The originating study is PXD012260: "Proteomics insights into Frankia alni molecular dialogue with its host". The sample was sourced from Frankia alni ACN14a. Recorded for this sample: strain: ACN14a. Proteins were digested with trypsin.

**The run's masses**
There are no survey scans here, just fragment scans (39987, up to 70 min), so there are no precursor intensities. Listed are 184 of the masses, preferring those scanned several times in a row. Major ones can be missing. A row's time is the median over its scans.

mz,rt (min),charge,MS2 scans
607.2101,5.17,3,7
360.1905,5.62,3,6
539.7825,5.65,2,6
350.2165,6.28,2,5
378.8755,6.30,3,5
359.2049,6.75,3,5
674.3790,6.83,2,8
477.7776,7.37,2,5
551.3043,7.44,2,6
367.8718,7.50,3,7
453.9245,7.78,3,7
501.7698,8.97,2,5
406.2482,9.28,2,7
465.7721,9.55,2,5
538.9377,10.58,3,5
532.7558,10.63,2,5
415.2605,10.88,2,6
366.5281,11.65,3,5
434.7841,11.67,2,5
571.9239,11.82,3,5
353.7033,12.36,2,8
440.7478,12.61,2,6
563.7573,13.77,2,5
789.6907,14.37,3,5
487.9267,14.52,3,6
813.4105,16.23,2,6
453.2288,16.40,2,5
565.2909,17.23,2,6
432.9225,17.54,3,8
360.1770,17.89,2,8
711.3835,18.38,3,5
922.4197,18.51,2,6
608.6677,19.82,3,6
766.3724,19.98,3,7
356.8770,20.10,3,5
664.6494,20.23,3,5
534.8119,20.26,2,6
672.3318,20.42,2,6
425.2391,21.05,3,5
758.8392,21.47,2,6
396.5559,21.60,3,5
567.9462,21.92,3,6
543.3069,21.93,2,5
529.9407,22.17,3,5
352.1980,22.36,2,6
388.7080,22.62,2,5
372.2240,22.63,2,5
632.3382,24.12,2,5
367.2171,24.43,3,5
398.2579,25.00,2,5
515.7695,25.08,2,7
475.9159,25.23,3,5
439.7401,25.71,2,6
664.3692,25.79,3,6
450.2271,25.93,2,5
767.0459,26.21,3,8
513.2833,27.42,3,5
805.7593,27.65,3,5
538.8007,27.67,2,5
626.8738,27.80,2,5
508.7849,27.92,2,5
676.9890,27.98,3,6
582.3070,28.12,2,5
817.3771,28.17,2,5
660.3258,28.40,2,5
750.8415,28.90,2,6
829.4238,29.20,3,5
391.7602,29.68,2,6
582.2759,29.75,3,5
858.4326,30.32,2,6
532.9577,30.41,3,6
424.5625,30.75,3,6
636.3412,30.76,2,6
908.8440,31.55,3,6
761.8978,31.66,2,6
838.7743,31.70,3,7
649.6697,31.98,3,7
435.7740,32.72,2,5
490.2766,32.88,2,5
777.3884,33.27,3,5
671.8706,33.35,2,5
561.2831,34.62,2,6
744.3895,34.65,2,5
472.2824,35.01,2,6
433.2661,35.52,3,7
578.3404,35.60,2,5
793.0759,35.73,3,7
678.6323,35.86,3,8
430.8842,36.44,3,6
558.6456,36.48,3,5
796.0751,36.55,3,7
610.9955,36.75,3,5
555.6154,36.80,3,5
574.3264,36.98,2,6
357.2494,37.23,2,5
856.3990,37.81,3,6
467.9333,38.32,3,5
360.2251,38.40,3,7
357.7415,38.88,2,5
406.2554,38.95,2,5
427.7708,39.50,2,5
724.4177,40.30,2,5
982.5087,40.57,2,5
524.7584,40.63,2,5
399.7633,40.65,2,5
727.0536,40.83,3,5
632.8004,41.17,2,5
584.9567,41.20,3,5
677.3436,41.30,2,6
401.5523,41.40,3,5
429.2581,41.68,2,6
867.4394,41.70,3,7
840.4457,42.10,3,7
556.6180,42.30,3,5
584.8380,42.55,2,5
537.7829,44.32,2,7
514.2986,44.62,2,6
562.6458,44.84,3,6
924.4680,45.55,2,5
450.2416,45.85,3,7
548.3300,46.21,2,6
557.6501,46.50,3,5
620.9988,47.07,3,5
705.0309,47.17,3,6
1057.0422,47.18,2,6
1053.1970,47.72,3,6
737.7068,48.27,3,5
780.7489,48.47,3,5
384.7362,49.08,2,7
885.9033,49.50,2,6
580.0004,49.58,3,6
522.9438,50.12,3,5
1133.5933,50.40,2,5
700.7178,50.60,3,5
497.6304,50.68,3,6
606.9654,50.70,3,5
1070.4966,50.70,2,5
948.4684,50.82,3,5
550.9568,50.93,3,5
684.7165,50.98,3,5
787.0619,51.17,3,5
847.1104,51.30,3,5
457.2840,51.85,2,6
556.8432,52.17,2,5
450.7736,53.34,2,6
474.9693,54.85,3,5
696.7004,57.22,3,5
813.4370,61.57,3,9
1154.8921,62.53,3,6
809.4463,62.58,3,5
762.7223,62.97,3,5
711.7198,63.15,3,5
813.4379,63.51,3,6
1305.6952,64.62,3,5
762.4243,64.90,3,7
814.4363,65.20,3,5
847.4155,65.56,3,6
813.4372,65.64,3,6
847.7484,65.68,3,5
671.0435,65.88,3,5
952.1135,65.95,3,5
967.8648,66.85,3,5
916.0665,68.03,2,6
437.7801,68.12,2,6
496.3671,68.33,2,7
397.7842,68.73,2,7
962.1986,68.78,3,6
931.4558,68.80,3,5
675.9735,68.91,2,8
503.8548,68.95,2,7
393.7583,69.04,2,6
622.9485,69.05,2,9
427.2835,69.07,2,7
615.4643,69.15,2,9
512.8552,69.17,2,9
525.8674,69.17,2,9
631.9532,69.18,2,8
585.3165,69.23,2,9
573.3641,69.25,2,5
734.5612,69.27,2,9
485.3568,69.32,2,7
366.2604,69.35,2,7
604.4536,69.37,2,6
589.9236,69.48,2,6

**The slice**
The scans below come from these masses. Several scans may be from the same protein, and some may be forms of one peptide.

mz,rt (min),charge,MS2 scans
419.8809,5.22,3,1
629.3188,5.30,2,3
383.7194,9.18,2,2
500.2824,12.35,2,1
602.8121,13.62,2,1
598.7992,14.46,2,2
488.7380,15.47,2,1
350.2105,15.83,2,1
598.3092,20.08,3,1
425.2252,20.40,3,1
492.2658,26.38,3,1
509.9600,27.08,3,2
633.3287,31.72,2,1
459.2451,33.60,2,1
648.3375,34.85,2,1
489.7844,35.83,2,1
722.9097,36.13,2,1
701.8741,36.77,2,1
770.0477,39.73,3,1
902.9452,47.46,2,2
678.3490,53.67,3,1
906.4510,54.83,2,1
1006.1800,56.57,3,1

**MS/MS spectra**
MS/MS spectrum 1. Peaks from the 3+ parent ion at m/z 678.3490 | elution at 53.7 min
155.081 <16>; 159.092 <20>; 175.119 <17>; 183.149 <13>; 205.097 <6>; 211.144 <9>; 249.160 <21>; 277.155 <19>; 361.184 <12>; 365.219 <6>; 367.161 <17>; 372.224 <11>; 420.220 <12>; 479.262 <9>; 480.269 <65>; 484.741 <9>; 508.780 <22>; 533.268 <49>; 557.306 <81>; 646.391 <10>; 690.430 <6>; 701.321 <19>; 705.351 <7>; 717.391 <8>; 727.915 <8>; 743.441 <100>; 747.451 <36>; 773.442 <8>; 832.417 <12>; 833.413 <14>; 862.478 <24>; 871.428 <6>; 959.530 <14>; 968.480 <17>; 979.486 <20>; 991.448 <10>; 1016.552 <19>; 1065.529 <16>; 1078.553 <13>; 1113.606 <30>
Proposed peptide: FGSDAQKEQWLPLLTSGR
Match confidence: fairly confident, 90%
Peaks accounted for:
m/z 159.092: W immonium
m/z 175.119: y1
m/z 205.097: b2
m/z 372.224: y7^2+
m/z 420.220: y4
m/z 646.391: y6
m/z 743.441: y7
m/z 991.448: b9

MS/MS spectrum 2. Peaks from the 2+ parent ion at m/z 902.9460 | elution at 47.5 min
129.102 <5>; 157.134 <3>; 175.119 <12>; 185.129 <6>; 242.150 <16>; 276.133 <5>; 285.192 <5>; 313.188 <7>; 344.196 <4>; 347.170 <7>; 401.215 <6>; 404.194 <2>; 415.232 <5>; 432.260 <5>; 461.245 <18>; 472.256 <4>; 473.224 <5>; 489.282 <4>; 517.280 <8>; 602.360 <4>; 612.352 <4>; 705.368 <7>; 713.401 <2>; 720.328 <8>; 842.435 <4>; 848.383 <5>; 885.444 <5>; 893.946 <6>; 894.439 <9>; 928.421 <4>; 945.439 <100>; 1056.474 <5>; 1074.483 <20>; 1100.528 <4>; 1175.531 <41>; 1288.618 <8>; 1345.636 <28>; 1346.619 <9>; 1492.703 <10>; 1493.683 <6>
Proposed peptide: ALGAFGLTEPGAGSDAGGTR
Match confidence: confident, 99%
Peaks accounted for:
m/z 157.134: a2
m/z 175.119: y1
m/z 185.129: b2
m/z 242.150: b3
m/z 276.133: internal GAF
m/z 285.192: a4
m/z 313.188: b4
m/z 461.245: y5
m/z 473.224: y11^2+
m/z 489.282: a6
m/z 517.280: b6
m/z 612.352: b7-18
m/z 713.401: b8-18
m/z 720.328: y8
m/z 842.435: b9-18
m/z 848.383: y10
m/z 893.946: p-18^2+
m/z 894.439: p-17^2+
m/z 928.421: y11-17
m/z 945.439: y11
m/z 1056.474: y12-18
m/z 1074.483: y12
m/z 1175.531: y13
m/z 1288.618: y14
m/z 1345.636: y15
m/z 1492.703: y16

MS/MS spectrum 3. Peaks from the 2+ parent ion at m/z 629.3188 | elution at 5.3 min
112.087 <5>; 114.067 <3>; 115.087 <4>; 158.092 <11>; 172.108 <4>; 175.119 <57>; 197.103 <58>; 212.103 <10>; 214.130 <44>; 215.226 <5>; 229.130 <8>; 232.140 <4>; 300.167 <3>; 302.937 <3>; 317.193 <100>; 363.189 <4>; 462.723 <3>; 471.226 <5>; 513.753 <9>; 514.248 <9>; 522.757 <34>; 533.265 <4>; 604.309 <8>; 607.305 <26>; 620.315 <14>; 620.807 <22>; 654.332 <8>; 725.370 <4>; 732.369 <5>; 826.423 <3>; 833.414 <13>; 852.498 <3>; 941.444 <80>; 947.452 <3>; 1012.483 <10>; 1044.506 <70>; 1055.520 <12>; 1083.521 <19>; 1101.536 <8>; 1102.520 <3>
Proposed peptide: GRPNTQATDAAR
Match confidence: confident, 99%
Peaks accounted for:
m/z 112.087: R-17 immonium
m/z 158.092: y1-17
m/z 175.119: y1
m/z 197.103: b2-17
m/z 212.103: internal PN
m/z 214.130: b2
m/z 229.130: y2-17
m/z 300.167: y3-17
m/z 317.193: y3
m/z 363.189: b7^2+
m/z 471.226: b9^2+
m/z 513.753: y10-18^2+
m/z 514.248: y10-17^2+
m/z 522.757: y10^2+
m/z 533.265: y5
m/z 604.309: y6
m/z 620.315: p-18^2+
m/z 620.807: p-17^2+
m/z 654.332: b6
m/z 725.370: b7
m/z 732.369: y7
m/z 826.423: b8
m/z 833.414: y8
m/z 941.444: b9
m/z 947.452: y9
m/z 1012.483: b10
m/z 1044.506: y10
m/z 1055.520: a11
m/z 1083.521: b11

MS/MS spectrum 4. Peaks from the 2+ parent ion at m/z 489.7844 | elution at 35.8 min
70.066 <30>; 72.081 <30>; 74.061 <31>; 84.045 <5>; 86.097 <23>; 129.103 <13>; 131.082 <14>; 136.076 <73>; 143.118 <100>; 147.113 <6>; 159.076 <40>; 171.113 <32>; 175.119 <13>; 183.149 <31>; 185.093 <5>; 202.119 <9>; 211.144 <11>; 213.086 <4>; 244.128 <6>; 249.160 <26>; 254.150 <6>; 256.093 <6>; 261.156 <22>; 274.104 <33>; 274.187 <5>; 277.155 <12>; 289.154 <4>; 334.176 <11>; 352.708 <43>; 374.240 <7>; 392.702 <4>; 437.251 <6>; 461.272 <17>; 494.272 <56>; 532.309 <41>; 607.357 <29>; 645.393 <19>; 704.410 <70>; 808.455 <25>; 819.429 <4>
Proposed peptide: AVYLASLNK
Match confidence: confident, 99%
Peaks accounted for:
m/z 72.081: V immonium
m/z 86.097: L/I immonium
m/z 129.103: y1-18
m/z 136.076: Y immonium
m/z 143.118: a2
m/z 147.113: y1
m/z 171.113: b2
m/z 244.128: y2-17
m/z 249.160: internal YL-28
m/z 261.156: y2
m/z 277.155: internal YL
m/z 334.176: b3
m/z 374.240: y3
m/z 461.272: y4
m/z 532.309: y5
m/z 645.393: y6
m/z 808.455: y7
Likely co-fragmented peptide: TGDPLGYVR (2+, m/z 489.26): b2 159.076, y1 175.119, b3 274.104, y2 274.187, y3 437.251, y4 494.272, y5 607.357, y6 704.410

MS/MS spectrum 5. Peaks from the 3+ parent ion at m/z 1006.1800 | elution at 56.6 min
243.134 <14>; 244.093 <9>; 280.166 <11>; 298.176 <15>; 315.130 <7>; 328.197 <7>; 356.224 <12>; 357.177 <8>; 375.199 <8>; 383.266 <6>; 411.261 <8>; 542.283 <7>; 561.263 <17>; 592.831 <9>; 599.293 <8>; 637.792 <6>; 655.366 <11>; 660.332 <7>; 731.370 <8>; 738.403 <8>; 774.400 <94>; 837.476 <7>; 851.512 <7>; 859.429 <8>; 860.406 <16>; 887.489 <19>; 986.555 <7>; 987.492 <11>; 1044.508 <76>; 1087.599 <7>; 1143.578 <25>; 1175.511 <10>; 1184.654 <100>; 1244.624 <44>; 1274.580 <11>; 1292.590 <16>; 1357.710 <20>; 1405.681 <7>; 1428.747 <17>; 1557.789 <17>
Proposed peptide: GAGGLGGFGSGSGSGSVIDQAIPTVIPGSSIGEK
Match confidence: tentative, 60%
Peaks accounted for:
m/z 244.093: internal DQ
m/z 280.166: internal PTV-18
m/z 298.176: internal PTV
m/z 315.130: internal DQA
m/z 357.177: internal IDQ
m/z 411.261: internal IPTV
m/z 592.831: y12^2+
m/z 599.293: b8-18
m/z 774.400: y8
m/z 887.489: y9
m/z 986.555: y10
m/z 1087.599: y11
m/z 1175.511: b16-18
m/z 1184.654: y12
m/z 1274.580: b17-18
m/z 1292.590: b17
m/z 1405.681: b18
Likely co-fragmented peptide: IELVEALTVGQQAVGEAER (2+, m/z 1006.54): b2 243.134, y3 375.199, y5 561.263, b6 655.366, y6 660.332, y7 731.370, y8 859.429, y9 987.492, y10 1044.508, y11 1143.578, y12 1244.624, y13 1357.710, y14 1428.747, y15 1557.789

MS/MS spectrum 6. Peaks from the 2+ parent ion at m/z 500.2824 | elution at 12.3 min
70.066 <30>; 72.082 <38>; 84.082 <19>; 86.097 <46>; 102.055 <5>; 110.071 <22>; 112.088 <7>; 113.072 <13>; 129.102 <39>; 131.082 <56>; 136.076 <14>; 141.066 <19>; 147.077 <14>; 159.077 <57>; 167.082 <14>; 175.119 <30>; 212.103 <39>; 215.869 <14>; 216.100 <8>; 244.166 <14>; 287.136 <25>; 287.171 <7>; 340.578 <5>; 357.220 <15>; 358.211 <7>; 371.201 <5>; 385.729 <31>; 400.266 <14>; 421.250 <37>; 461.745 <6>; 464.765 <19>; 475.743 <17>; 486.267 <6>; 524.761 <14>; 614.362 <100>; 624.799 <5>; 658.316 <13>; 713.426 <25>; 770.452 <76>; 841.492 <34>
Proposed peptide: ASAGVDVRPK
Match confidence: confident, 99%
Peaks accounted for:
m/z 70.066: P immonium
m/z 72.082: V immonium
m/z 84.082: K-17 immonium
m/z 112.088: R-17 immonium
m/z 129.102: y1-18
m/z 131.082: a2
m/z 141.066: b2-18
m/z 159.077: b2
m/z 212.103: b3-18
m/z 216.100: internal SAG
m/z 244.166: y2
m/z 287.136: b4
m/z 357.220: y6^2+
m/z 371.201: internal DVR
m/z 385.729: y7^2+
m/z 400.266: y3
m/z 421.250: y8^2+
m/z 464.765: y9^2+
m/z 614.362: y5
m/z 713.426: y6
m/z 770.452: y7
m/z 841.492: y8

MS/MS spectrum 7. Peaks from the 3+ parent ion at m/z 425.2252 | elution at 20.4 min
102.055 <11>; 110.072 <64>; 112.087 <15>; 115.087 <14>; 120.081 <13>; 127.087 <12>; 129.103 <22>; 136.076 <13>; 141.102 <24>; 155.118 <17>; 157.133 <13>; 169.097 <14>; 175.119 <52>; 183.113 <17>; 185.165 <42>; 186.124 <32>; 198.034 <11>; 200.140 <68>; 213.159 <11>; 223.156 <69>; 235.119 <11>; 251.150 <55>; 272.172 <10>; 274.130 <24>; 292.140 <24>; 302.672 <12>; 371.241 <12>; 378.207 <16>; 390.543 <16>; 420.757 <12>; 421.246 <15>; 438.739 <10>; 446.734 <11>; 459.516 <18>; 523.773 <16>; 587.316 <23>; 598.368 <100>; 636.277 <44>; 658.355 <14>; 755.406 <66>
Proposed peptide: NIGPHPASEVRP
Match confidence: confident, 99%
Peaks accounted for:
m/z 102.055: E immonium
m/z 110.072: H immonium
m/z 112.087: R-17 immonium
m/z 186.124: y3^2+
m/z 200.140: a2
m/z 272.172: y2
m/z 292.140: internal GPH
m/z 371.241: y3
m/z 378.207: y7^2+
m/z 446.734: y8^2+
m/z 523.773: y10^2+
m/z 587.316: y5
m/z 658.355: y6
m/z 755.406: y7

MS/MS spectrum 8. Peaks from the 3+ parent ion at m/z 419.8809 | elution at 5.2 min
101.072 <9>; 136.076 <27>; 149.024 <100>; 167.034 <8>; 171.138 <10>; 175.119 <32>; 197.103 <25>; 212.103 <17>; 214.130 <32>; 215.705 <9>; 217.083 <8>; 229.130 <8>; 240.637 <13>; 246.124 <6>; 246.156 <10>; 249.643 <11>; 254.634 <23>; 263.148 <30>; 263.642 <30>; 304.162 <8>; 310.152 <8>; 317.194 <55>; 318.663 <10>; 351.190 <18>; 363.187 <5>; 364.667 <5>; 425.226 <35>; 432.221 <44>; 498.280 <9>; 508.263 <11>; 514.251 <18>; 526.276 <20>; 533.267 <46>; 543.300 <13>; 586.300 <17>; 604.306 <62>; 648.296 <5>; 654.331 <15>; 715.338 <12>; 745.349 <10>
Same neutral mass as scan 3, at another charge and at about the same time. Recurring here: scan 3's b2, b6, b7^2+, y1, y3, y5 and y6.
Proposed peptide: GRPNTQATDAAR
Match confidence: confident, 99%
Peaks accounted for:
m/z 101.072: Q immonium
m/z 175.119: y1
m/z 197.103: b2-17
m/z 212.103: internal PN
m/z 214.130: b2
m/z 217.083: internal TD
m/z 229.130: y2-17
m/z 246.156: y2
m/z 254.634: b5-18^2+
m/z 263.642: b5^2+
m/z 317.194: y3
m/z 318.663: b6-18^2+
m/z 363.187: b7^2+
m/z 425.226: b4
m/z 432.221: y4
m/z 498.280: a5
m/z 508.263: b5-18
m/z 526.276: b5
m/z 533.267: y5
m/z 586.300: y6-18
m/z 604.306: y6
m/z 654.331: b6
m/z 715.338: y7-17

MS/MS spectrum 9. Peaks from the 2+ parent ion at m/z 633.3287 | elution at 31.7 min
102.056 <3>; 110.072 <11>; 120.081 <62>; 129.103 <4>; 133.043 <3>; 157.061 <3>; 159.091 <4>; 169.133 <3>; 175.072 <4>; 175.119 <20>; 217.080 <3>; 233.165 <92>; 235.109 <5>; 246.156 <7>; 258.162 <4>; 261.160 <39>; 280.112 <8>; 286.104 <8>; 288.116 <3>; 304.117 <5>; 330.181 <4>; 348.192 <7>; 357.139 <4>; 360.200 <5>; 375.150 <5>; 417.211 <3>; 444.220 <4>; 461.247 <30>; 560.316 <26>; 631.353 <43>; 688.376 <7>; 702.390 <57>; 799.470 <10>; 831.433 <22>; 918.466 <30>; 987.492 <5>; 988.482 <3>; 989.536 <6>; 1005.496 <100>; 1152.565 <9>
Proposed peptide: LFSSEAAVTNAR
Match confidence: confident, 99%
Peaks accounted for:
m/z 102.056: E immonium
m/z 120.081: F immonium
m/z 157.061: internal SS-18
m/z 175.072: internal SS
m/z 175.119: y1
m/z 217.080: internal SE
m/z 233.165: a2
m/z 235.109: internal FS
m/z 246.156: y2
m/z 261.160: b2
m/z 288.116: internal SEA
m/z 330.181: b3-18
m/z 348.192: b3
m/z 360.200: y3
m/z 375.150: internal SSEA
m/z 417.211: b4-18
m/z 444.220: y4-17
m/z 461.247: y4
m/z 560.316: y5
m/z 631.353: y6
m/z 702.390: y7
m/z 831.433: y8
m/z 918.466: y9
m/z 987.492: y10-18
m/z 1005.496: y10
m/z 1152.565: y11

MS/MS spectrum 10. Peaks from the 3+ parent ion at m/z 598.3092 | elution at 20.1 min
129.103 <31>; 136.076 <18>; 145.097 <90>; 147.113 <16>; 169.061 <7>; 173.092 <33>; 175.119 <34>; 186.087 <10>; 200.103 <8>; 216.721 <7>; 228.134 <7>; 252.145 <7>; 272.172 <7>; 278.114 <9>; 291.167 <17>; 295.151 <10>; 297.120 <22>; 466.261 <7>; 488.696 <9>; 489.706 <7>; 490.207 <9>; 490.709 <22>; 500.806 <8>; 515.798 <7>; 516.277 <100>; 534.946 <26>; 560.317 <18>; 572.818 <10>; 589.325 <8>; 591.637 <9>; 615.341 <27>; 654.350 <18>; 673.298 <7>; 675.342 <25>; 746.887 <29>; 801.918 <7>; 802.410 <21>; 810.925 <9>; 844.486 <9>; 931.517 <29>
Proposed peptide: TAQGQYNVSTKVPQSGK
Match confidence: confident, 99%
Peaks accounted for:
m/z 129.103: y1-18
m/z 136.076: Y immonium
m/z 145.097: a2
m/z 147.113: y1
m/z 173.092: b2
m/z 186.087: internal QG
m/z 200.103: internal AQ
m/z 278.114: internal YN
m/z 291.167: y3
m/z 466.261: y9^2+
m/z 515.798: y10^2+
m/z 516.277: y5
m/z 572.818: y11^2+
m/z 615.341: y6
m/z 654.350: y12^2+
m/z 746.887: y14^2+
m/z 801.918: y15-18^2+
m/z 802.410: y15-17^2+
m/z 810.925: y15^2+
m/z 844.486: y8
m/z 931.517: y9

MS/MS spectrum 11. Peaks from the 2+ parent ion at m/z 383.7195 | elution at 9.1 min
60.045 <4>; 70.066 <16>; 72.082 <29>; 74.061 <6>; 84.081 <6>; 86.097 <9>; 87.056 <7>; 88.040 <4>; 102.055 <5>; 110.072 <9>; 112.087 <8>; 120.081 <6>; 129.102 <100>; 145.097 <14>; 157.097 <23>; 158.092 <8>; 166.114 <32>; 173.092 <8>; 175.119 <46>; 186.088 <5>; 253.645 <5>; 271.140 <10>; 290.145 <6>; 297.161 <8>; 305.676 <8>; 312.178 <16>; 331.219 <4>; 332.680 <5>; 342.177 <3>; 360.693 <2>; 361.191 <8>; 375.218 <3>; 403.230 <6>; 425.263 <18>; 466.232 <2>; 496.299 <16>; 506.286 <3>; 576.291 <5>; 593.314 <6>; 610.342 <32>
Proposed peptide: GVNAIHR
Match confidence: confident, 99%
Peaks accounted for:
m/z 72.082: V immonium
m/z 86.097: L/I immonium
m/z 87.056: N immonium
m/z 110.072: H immonium
m/z 112.087: R-17 immonium
m/z 129.102: a2
m/z 157.097: b2
m/z 158.092: y1-17
m/z 175.119: y1
m/z 186.088: internal NA
m/z 271.140: b3
m/z 297.161: y5-17^2+
m/z 305.676: y5^2+
m/z 312.178: y2
m/z 342.177: b4
m/z 425.263: y3
m/z 496.299: y4
m/z 593.314: y5-17
m/z 610.342: y5

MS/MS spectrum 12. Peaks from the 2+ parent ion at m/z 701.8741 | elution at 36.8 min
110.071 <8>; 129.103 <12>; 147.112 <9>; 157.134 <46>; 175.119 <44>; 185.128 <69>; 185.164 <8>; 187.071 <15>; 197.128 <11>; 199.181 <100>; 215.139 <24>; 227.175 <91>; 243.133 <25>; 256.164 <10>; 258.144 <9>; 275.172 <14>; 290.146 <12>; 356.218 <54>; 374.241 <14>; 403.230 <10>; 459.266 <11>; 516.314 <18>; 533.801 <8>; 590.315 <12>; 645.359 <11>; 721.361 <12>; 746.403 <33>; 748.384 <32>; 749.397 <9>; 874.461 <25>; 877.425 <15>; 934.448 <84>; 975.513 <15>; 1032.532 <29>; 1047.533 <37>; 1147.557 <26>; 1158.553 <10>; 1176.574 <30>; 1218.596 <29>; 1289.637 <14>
Proposed peptide: ILEIGEGTSEVQK
Match confidence: confident, 99%
Peaks accounted for:
m/z 129.103: y1-18
m/z 147.112: y1
m/z 187.071: internal GE
m/z 199.181: a2
m/z 215.139: internal LE-28
m/z 227.175: b2
m/z 243.133: internal LE
m/z 258.144: y2-17
m/z 275.172: y2
m/z 356.218: b3
m/z 374.241: y3
m/z 590.315: y5
m/z 748.384: y7
m/z 877.425: y8
m/z 934.448: y9
m/z 1047.533: y10
m/z 1176.574: y11
Likely co-fragmented peptide: LAADGTQTELLDR (2+, m/z 701.87): y1 175.119, b2 185.128, b3 256.164, y2 290.146, y3 403.230, y4 516.314, y5 645.359, y6 746.403, y7 874.461, y8 975.513, y9 1032.532, y10 1147.557, y11 1218.596, y12 1289.637

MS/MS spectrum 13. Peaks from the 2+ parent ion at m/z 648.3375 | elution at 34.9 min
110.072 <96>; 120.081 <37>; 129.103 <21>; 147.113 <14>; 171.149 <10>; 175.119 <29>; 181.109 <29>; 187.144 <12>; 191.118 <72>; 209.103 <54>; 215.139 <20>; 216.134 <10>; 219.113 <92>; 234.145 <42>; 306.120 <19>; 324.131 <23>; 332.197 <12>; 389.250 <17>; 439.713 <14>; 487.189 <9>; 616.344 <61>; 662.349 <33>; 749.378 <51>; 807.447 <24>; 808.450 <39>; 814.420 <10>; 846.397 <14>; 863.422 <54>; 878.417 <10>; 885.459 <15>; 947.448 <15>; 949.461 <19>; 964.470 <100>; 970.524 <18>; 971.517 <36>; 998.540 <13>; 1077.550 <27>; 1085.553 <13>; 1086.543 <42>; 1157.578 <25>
Proposed peptide: AFITNSGTDITR
Match confidence: fairly confident, 90%
Peaks accounted for:
m/z 120.081: F immonium
m/z 175.119: y1
m/z 187.144: internal IT-28
m/z 191.118: a2
m/z 215.139: internal IT
m/z 219.113: b2
m/z 332.197: b3
m/z 389.250: y3
m/z 662.349: y6
m/z 749.378: y7
m/z 846.397: y8-17
m/z 863.422: y8
m/z 947.448: y9-17
m/z 964.470: y9
m/z 1077.550: y10

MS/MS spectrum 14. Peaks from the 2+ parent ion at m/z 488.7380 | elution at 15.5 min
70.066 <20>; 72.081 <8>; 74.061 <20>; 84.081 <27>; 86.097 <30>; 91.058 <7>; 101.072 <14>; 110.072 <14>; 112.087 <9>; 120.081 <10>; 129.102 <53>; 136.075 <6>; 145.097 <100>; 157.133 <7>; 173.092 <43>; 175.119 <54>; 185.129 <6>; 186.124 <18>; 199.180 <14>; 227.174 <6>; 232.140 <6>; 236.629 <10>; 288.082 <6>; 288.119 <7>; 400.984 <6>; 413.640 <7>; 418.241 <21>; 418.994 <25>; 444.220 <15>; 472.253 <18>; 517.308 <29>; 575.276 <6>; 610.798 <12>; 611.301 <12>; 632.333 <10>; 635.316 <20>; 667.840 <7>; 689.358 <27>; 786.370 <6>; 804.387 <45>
Proposed peptide: TADGDVSVGR
Match confidence: confident, 99%
Peaks accounted for:
m/z 72.081: V immonium
m/z 74.061: a1
m/z 112.087: R-17 immonium
m/z 145.097: a2
m/z 173.092: b2
m/z 175.119: y1
m/z 232.140: y2
m/z 288.082: internal DGD
m/z 288.119: b3
m/z 418.241: y4
m/z 517.308: y5
m/z 632.333: y6
m/z 689.358: y7
m/z 786.370: y8-18
m/z 804.387: y8

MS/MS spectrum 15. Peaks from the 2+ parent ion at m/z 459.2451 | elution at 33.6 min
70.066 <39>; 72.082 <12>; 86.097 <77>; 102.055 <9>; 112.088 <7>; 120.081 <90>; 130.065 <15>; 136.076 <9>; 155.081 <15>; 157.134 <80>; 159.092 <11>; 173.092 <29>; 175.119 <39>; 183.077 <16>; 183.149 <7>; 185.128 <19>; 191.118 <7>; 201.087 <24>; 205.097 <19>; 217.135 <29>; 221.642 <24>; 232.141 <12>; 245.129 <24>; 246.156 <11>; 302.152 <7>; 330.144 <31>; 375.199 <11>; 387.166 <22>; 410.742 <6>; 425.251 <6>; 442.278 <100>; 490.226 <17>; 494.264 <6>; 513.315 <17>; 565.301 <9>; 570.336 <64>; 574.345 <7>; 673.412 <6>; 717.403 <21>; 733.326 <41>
Proposed peptide: EAFGAPIGR
Match confidence: confident, 99%
Peaks accounted for:
m/z 70.066: P immonium
m/z 86.097: L/I immonium
m/z 102.055: a1
m/z 112.088: R-17 immonium
m/z 120.081: F immonium
m/z 173.092: a2
m/z 175.119: y1
m/z 183.077: b2-18
m/z 201.087: b2
m/z 205.097: internal FG
m/z 221.642: y4^2+
m/z 232.141: y2
m/z 330.144: b3-18
m/z 387.166: b4-18
m/z 425.251: y4-17
m/z 442.278: y4
m/z 513.315: y5
m/z 570.336: y6
m/z 717.403: y7

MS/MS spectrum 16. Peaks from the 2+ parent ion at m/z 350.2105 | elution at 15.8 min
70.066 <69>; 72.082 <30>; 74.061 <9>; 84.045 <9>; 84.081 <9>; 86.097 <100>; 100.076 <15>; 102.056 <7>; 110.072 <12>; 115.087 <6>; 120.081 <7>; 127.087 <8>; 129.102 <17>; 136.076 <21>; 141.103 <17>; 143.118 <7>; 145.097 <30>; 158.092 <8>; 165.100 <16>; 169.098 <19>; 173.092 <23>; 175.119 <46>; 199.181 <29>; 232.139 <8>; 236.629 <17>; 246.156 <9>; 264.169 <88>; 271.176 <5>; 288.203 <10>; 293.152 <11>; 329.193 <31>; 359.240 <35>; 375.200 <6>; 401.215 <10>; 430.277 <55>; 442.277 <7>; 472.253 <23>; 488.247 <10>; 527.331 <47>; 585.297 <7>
Proposed peptide: ATPALAR
Match confidence: confident, 98%
Peaks accounted for:
m/z 70.066: P immonium
m/z 74.061: T immonium
m/z 86.097: L/I immonium
m/z 141.103: internal PA-28
m/z 145.097: a2
m/z 158.092: y1-17
m/z 169.098: internal PA
m/z 173.092: b2
m/z 175.119: y1
m/z 246.156: y2
m/z 264.169: y5^2+
m/z 359.240: y3
m/z 430.277: y4
m/z 527.331: y5

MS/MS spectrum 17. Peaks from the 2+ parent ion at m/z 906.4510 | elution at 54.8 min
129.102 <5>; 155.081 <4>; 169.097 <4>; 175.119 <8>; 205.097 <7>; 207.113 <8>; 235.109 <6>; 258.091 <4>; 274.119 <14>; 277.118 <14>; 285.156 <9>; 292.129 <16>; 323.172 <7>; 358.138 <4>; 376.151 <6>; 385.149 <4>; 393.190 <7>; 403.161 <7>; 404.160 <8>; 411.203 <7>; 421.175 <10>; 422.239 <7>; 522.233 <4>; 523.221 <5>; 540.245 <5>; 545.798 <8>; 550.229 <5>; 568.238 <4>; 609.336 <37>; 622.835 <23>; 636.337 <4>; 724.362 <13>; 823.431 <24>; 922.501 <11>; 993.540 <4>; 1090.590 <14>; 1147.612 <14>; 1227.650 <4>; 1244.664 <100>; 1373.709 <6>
Proposed peptide: FGSFEPGPAVVDGLTYR
Match confidence: confident, 99%
Peaks accounted for:
m/z 155.081: internal PG
m/z 169.097: internal PA
m/z 175.119: y1
m/z 205.097: b2
m/z 207.113: internal SF-28
m/z 235.109: internal SF
m/z 274.119: b3-18
m/z 277.118: internal FE
m/z 292.129: b3
m/z 323.172: internal PGPA
m/z 422.239: internal PGPAV
m/z 540.245: a5
m/z 545.798: y10^2+
m/z 550.229: b5-18
m/z 568.238: b5
m/z 609.336: y5
m/z 622.835: y12^2+
m/z 724.362: y6
m/z 823.431: y7
m/z 922.501: y8
m/z 993.540: y9
m/z 1090.590: y10
m/z 1147.612: y11
m/z 1244.664: y12
m/z 1373.709: y13

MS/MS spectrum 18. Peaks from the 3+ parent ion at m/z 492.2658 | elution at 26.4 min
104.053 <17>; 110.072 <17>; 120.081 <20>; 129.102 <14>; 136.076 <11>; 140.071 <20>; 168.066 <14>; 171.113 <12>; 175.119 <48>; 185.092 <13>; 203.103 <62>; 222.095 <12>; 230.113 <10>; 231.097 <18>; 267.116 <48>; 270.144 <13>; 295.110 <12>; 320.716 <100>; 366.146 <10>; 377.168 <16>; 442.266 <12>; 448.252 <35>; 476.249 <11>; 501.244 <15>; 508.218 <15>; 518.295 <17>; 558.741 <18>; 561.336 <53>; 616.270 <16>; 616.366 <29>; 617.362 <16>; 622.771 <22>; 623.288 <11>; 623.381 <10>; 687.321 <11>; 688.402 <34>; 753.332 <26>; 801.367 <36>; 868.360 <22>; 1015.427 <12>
Proposed peptide: MIRDGNNIIATTR
Match confidence: fairly confident, 90%
Peaks accounted for:
m/z 104.053: M immonium
m/z 175.119: y1
m/z 448.252: y4
m/z 561.336: y5
m/z 687.321: b6
m/z 801.367: b7

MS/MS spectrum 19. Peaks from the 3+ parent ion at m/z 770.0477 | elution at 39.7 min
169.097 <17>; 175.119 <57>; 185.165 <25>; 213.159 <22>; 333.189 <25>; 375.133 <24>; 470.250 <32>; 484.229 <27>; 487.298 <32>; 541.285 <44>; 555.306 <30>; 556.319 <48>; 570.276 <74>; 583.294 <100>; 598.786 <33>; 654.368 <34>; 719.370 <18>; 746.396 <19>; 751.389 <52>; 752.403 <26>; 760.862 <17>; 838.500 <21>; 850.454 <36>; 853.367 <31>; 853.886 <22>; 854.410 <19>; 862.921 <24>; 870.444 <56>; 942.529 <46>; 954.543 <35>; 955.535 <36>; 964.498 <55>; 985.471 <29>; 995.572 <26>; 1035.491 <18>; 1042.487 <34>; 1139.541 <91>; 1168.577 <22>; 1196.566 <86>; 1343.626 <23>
Proposed peptide: FAAHGVPAVNFGPGDSELAHTGR as its M+1 isotope
Match confidence: confident, 99%
Peaks accounted for:
m/z 169.097: internal PA
m/z 175.119: y1
m/z 333.189: y3
m/z 470.250: y4
m/z 484.229: b5
m/z 541.285: y5
m/z 555.306: a6
m/z 570.276: y11^2+
m/z 583.294: b6
m/z 598.786: y12^2+
m/z 654.368: y6
m/z 751.389: b8
m/z 850.454: b9
m/z 854.410: y17-17^2+
m/z 862.921: y17^2+
m/z 870.444: y8
m/z 964.498: b10
m/z 985.471: y9
m/z 1042.487: y10
m/z 1139.541: y11
m/z 1168.577: b12
m/z 1196.566: y12
m/z 1343.626: y13

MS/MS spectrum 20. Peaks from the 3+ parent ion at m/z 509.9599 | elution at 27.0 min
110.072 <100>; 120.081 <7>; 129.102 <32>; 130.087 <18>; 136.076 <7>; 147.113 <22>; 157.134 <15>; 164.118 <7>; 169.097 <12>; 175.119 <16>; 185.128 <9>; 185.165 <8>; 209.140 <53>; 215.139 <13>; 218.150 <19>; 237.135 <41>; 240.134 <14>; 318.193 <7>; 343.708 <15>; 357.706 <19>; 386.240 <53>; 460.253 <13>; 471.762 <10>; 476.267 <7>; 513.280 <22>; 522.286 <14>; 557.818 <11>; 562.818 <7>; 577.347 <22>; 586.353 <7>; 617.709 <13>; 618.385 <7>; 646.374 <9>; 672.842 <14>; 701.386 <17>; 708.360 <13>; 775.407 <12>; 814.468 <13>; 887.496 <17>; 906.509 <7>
Proposed peptide: HVVLAGHLDTVPAAK
Match confidence: confident, 99%
Peaks accounted for:
m/z 110.072: H immonium
m/z 129.102: y1-18
m/z 130.087: y1-17
m/z 147.113: y1
m/z 157.134: internal LA-28
m/z 169.097: internal PA
m/z 185.128: internal LA
m/z 209.140: a2
m/z 218.150: y2
m/z 237.135: b2
m/z 240.134: internal PAA
m/z 318.193: b3-18
m/z 357.706: b7^2+
m/z 386.240: y4
m/z 471.762: b9^2+
m/z 476.267: y9^2+
m/z 513.280: b10-18^2+
m/z 522.286: b10^2+
m/z 562.818: b11-18^2+
m/z 577.347: b6
m/z 586.353: y6
m/z 646.374: y13^2+
m/z 701.386: y7
m/z 814.468: y8

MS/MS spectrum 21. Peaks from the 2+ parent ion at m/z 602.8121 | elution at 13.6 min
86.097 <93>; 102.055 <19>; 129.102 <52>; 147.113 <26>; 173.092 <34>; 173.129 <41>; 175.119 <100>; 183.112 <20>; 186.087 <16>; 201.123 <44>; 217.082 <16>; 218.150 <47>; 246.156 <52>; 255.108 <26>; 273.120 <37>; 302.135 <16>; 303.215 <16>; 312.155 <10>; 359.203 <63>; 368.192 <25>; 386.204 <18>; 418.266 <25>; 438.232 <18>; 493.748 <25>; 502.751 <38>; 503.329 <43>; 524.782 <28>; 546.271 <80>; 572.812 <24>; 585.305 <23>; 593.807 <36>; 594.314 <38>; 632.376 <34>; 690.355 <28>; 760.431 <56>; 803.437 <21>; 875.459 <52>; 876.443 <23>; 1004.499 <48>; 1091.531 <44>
Proposed peptide: LSEDQESLRK
Match confidence: confident, 99%
Peaks accounted for:
m/z 86.097: L/I immonium
m/z 102.055: E immonium
m/z 129.102: y1-18
m/z 147.113: y1
m/z 173.129: a2
m/z 183.112: b2-18
m/z 201.123: b2
m/z 217.082: internal SE
m/z 303.215: y2
m/z 312.155: b3-18
m/z 438.232: y7^2+
m/z 493.748: y8-18^2+
m/z 502.751: y8^2+
m/z 503.329: y4
m/z 546.271: y9^2+
m/z 593.807: p-18^2+
m/z 594.314: p-18^2+ M+1
m/z 632.376: y5
m/z 760.431: y6
m/z 875.459: y7
m/z 1004.499: y8
m/z 1091.531: y9

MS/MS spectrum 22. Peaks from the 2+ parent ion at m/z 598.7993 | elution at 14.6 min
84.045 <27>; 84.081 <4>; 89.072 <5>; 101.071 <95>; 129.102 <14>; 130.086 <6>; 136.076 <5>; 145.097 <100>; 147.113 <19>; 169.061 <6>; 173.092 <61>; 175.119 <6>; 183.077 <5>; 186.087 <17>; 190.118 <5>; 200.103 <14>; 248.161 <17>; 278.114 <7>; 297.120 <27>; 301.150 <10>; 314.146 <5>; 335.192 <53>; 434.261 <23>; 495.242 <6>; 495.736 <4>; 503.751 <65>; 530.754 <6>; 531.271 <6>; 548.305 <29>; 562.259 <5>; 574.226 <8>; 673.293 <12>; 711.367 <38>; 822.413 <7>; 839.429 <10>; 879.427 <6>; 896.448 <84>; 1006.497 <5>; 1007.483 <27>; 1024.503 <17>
Relative to scan 10, this peptide measures about 596.32 Da lighter. Recurring here: scan 10's b2 and y1. Moved by the same mass: that scan's y8 to 248.161 (y2 here), y9 to 335.192 (y3 here).
Proposed peptide: TAQGQYNVSTK
Match confidence: confident, 99%
Peaks accounted for:
m/z 84.045: Q-17 immonium
m/z 84.081: K-17 immonium
m/z 101.071: Q immonium
m/z 129.102: y1-18
m/z 130.086: y1-17
m/z 136.076: Y immonium
m/z 145.097: a2
m/z 147.113: y1
m/z 173.092: b2
m/z 186.087: internal QG
m/z 200.103: internal AQ
m/z 248.161: y2
m/z 278.114: internal YN
m/z 301.150: b3
m/z 314.146: internal QGQ
m/z 335.192: y3
m/z 434.261: y4
m/z 503.751: y9-18^2+
m/z 548.305: y5
m/z 711.367: y6
m/z 839.429: y7
m/z 879.427: y8-17
m/z 896.448: y8
m/z 1006.497: y9-18
m/z 1007.483: y9-17
m/z 1024.503: y9

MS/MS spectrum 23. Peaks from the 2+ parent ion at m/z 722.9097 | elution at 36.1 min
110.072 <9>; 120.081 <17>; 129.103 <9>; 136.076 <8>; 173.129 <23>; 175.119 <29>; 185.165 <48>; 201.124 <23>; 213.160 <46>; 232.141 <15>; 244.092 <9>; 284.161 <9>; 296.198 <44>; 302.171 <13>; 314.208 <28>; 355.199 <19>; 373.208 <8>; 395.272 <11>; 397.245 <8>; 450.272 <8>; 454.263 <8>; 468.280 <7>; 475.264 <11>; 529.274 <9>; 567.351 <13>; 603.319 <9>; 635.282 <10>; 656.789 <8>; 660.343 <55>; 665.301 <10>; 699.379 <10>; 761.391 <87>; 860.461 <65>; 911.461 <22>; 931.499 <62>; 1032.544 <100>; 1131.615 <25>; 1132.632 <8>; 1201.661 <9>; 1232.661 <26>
Proposed peptide: LVTVTAVTGQTAAGR
Match confidence: confident, 99%
Peaks accounted for:
m/z 173.129: internal VT-28
m/z 175.119: y1
m/z 185.165: a2
m/z 201.124: internal VT
m/z 213.160: b2
m/z 232.141: y2
m/z 284.161: internal TVT-18
m/z 296.198: b3-18
m/z 302.171: internal TVT
m/z 314.208: b3
m/z 373.208: internal TVTA
m/z 475.264: y5
m/z 567.351: b6-18
m/z 603.319: y6
m/z 660.343: y7
m/z 761.391: y8
m/z 860.461: y9
m/z 931.499: y10
m/z 1032.544: y11
m/z 1131.615: y12
m/z 1232.661: y13

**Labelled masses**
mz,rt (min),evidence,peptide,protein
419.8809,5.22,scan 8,GRPNTQATDAAR,VWFA domain-containing protein (Q0RNT0)
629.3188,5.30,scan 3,GRPNTQATDAAR,VWFA domain-containing protein (Q0RNT0)
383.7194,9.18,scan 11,GVNAIHR,dapE-like
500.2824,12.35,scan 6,ASAGVDVRPK,dapE-like
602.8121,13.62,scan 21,LSEDQESLRK,Acyl-CoA dehydrogenase (Q0RL01)
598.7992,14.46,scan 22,TAQGQYNVSTK,NLP/P60 family protein (Putative secreted protein) (Partial match) (Q0RNH6)
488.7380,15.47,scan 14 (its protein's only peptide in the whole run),TADGDVSVGR,DUF4097 domain-containing protein (Q0RKU4) (rests on one peptide)
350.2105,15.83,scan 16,ATPALAR,dapE-like
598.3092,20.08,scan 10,TAQGQYNVSTKVPQSGK,NLP/P60 family protein (Putative secreted protein) (Partial match) (Q0RNH6)
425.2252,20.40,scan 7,NIGPHPASEVRP,dapE-like
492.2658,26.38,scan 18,MIRDGNNIIATTR,dapE-like
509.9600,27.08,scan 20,HVVLAGHLDTVPAAK,dapE-like
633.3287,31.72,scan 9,LFSSEAAVTNAR,Acyl-CoA dehydrogenase (Q0RL01)
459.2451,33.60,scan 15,EAFGAPIGR,Acyl-CoA dehydrogenase (Q0RL01)
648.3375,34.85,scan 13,AFITNSGTDITR,Acyl-CoA dehydrogenase (Q0RL01)
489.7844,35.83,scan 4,AVYLASLNK,NLP/P60 family protein (Putative secreted protein) (Partial match) (Q0RNH6)
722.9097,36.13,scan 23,LVTVTAVTGQTAAGR,Acyl-CoA dehydrogenase (Q0RL01)
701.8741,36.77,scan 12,ILEIGEGTSEVQK,Acyl-CoA dehydrogenase (Q0RL01)
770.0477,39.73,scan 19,FAAHGVPAVNFGPGDSELAHTGR as its M+1 isotope,dapE-like
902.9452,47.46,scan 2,ALGAFGLTEPGAGSDAGGTR,Acyl-CoA dehydrogenase (Q0RL01)
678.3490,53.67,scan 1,FGSDAQKEQWLPLLTSGR,Acyl-CoA dehydrogenase (Q0RL01)
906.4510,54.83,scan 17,FGSFEPGPAVVDGLTYR,dapE-like
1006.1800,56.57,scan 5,GAGGLGGFGSGSGSGSVIDQAIPTVIPGSSIGEK (uncertain),"NLP/P60 family protein (Putative secreted protein) (Partial match) (Q0RNH6), if the peptide is right"

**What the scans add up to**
- Scans 1, 2, 9, 12, 13, 15, 21 and 23: 8 peptides of Acyl-CoA dehydrogenase (FRAAL3160, Q0RL01). These scans cover residues 6-15, 102-139, 156-182, 273-281, 325-336 and 362-374 of its 383 residues.
- Scans 4, 10 and 22: 3 peptides of NLP/P60 family protein (Putative secreted protein) (Partial match) (FRAAL2263, Q0RNH6). These scans cover residues 254-262 and 296-312 of its 364 residues. Scan 5 may belong here too.
- Scans 6, 7, 11, 16, 17, 18, 19 and 20: 8 peptides of Succinyl-diaminopimelate desuccinylase (dapE-like, Q0RGT7). These scans cover residues 58-70, 82-96, 205-235, 310-319, 328-350 and 383-394 of its 394 residues.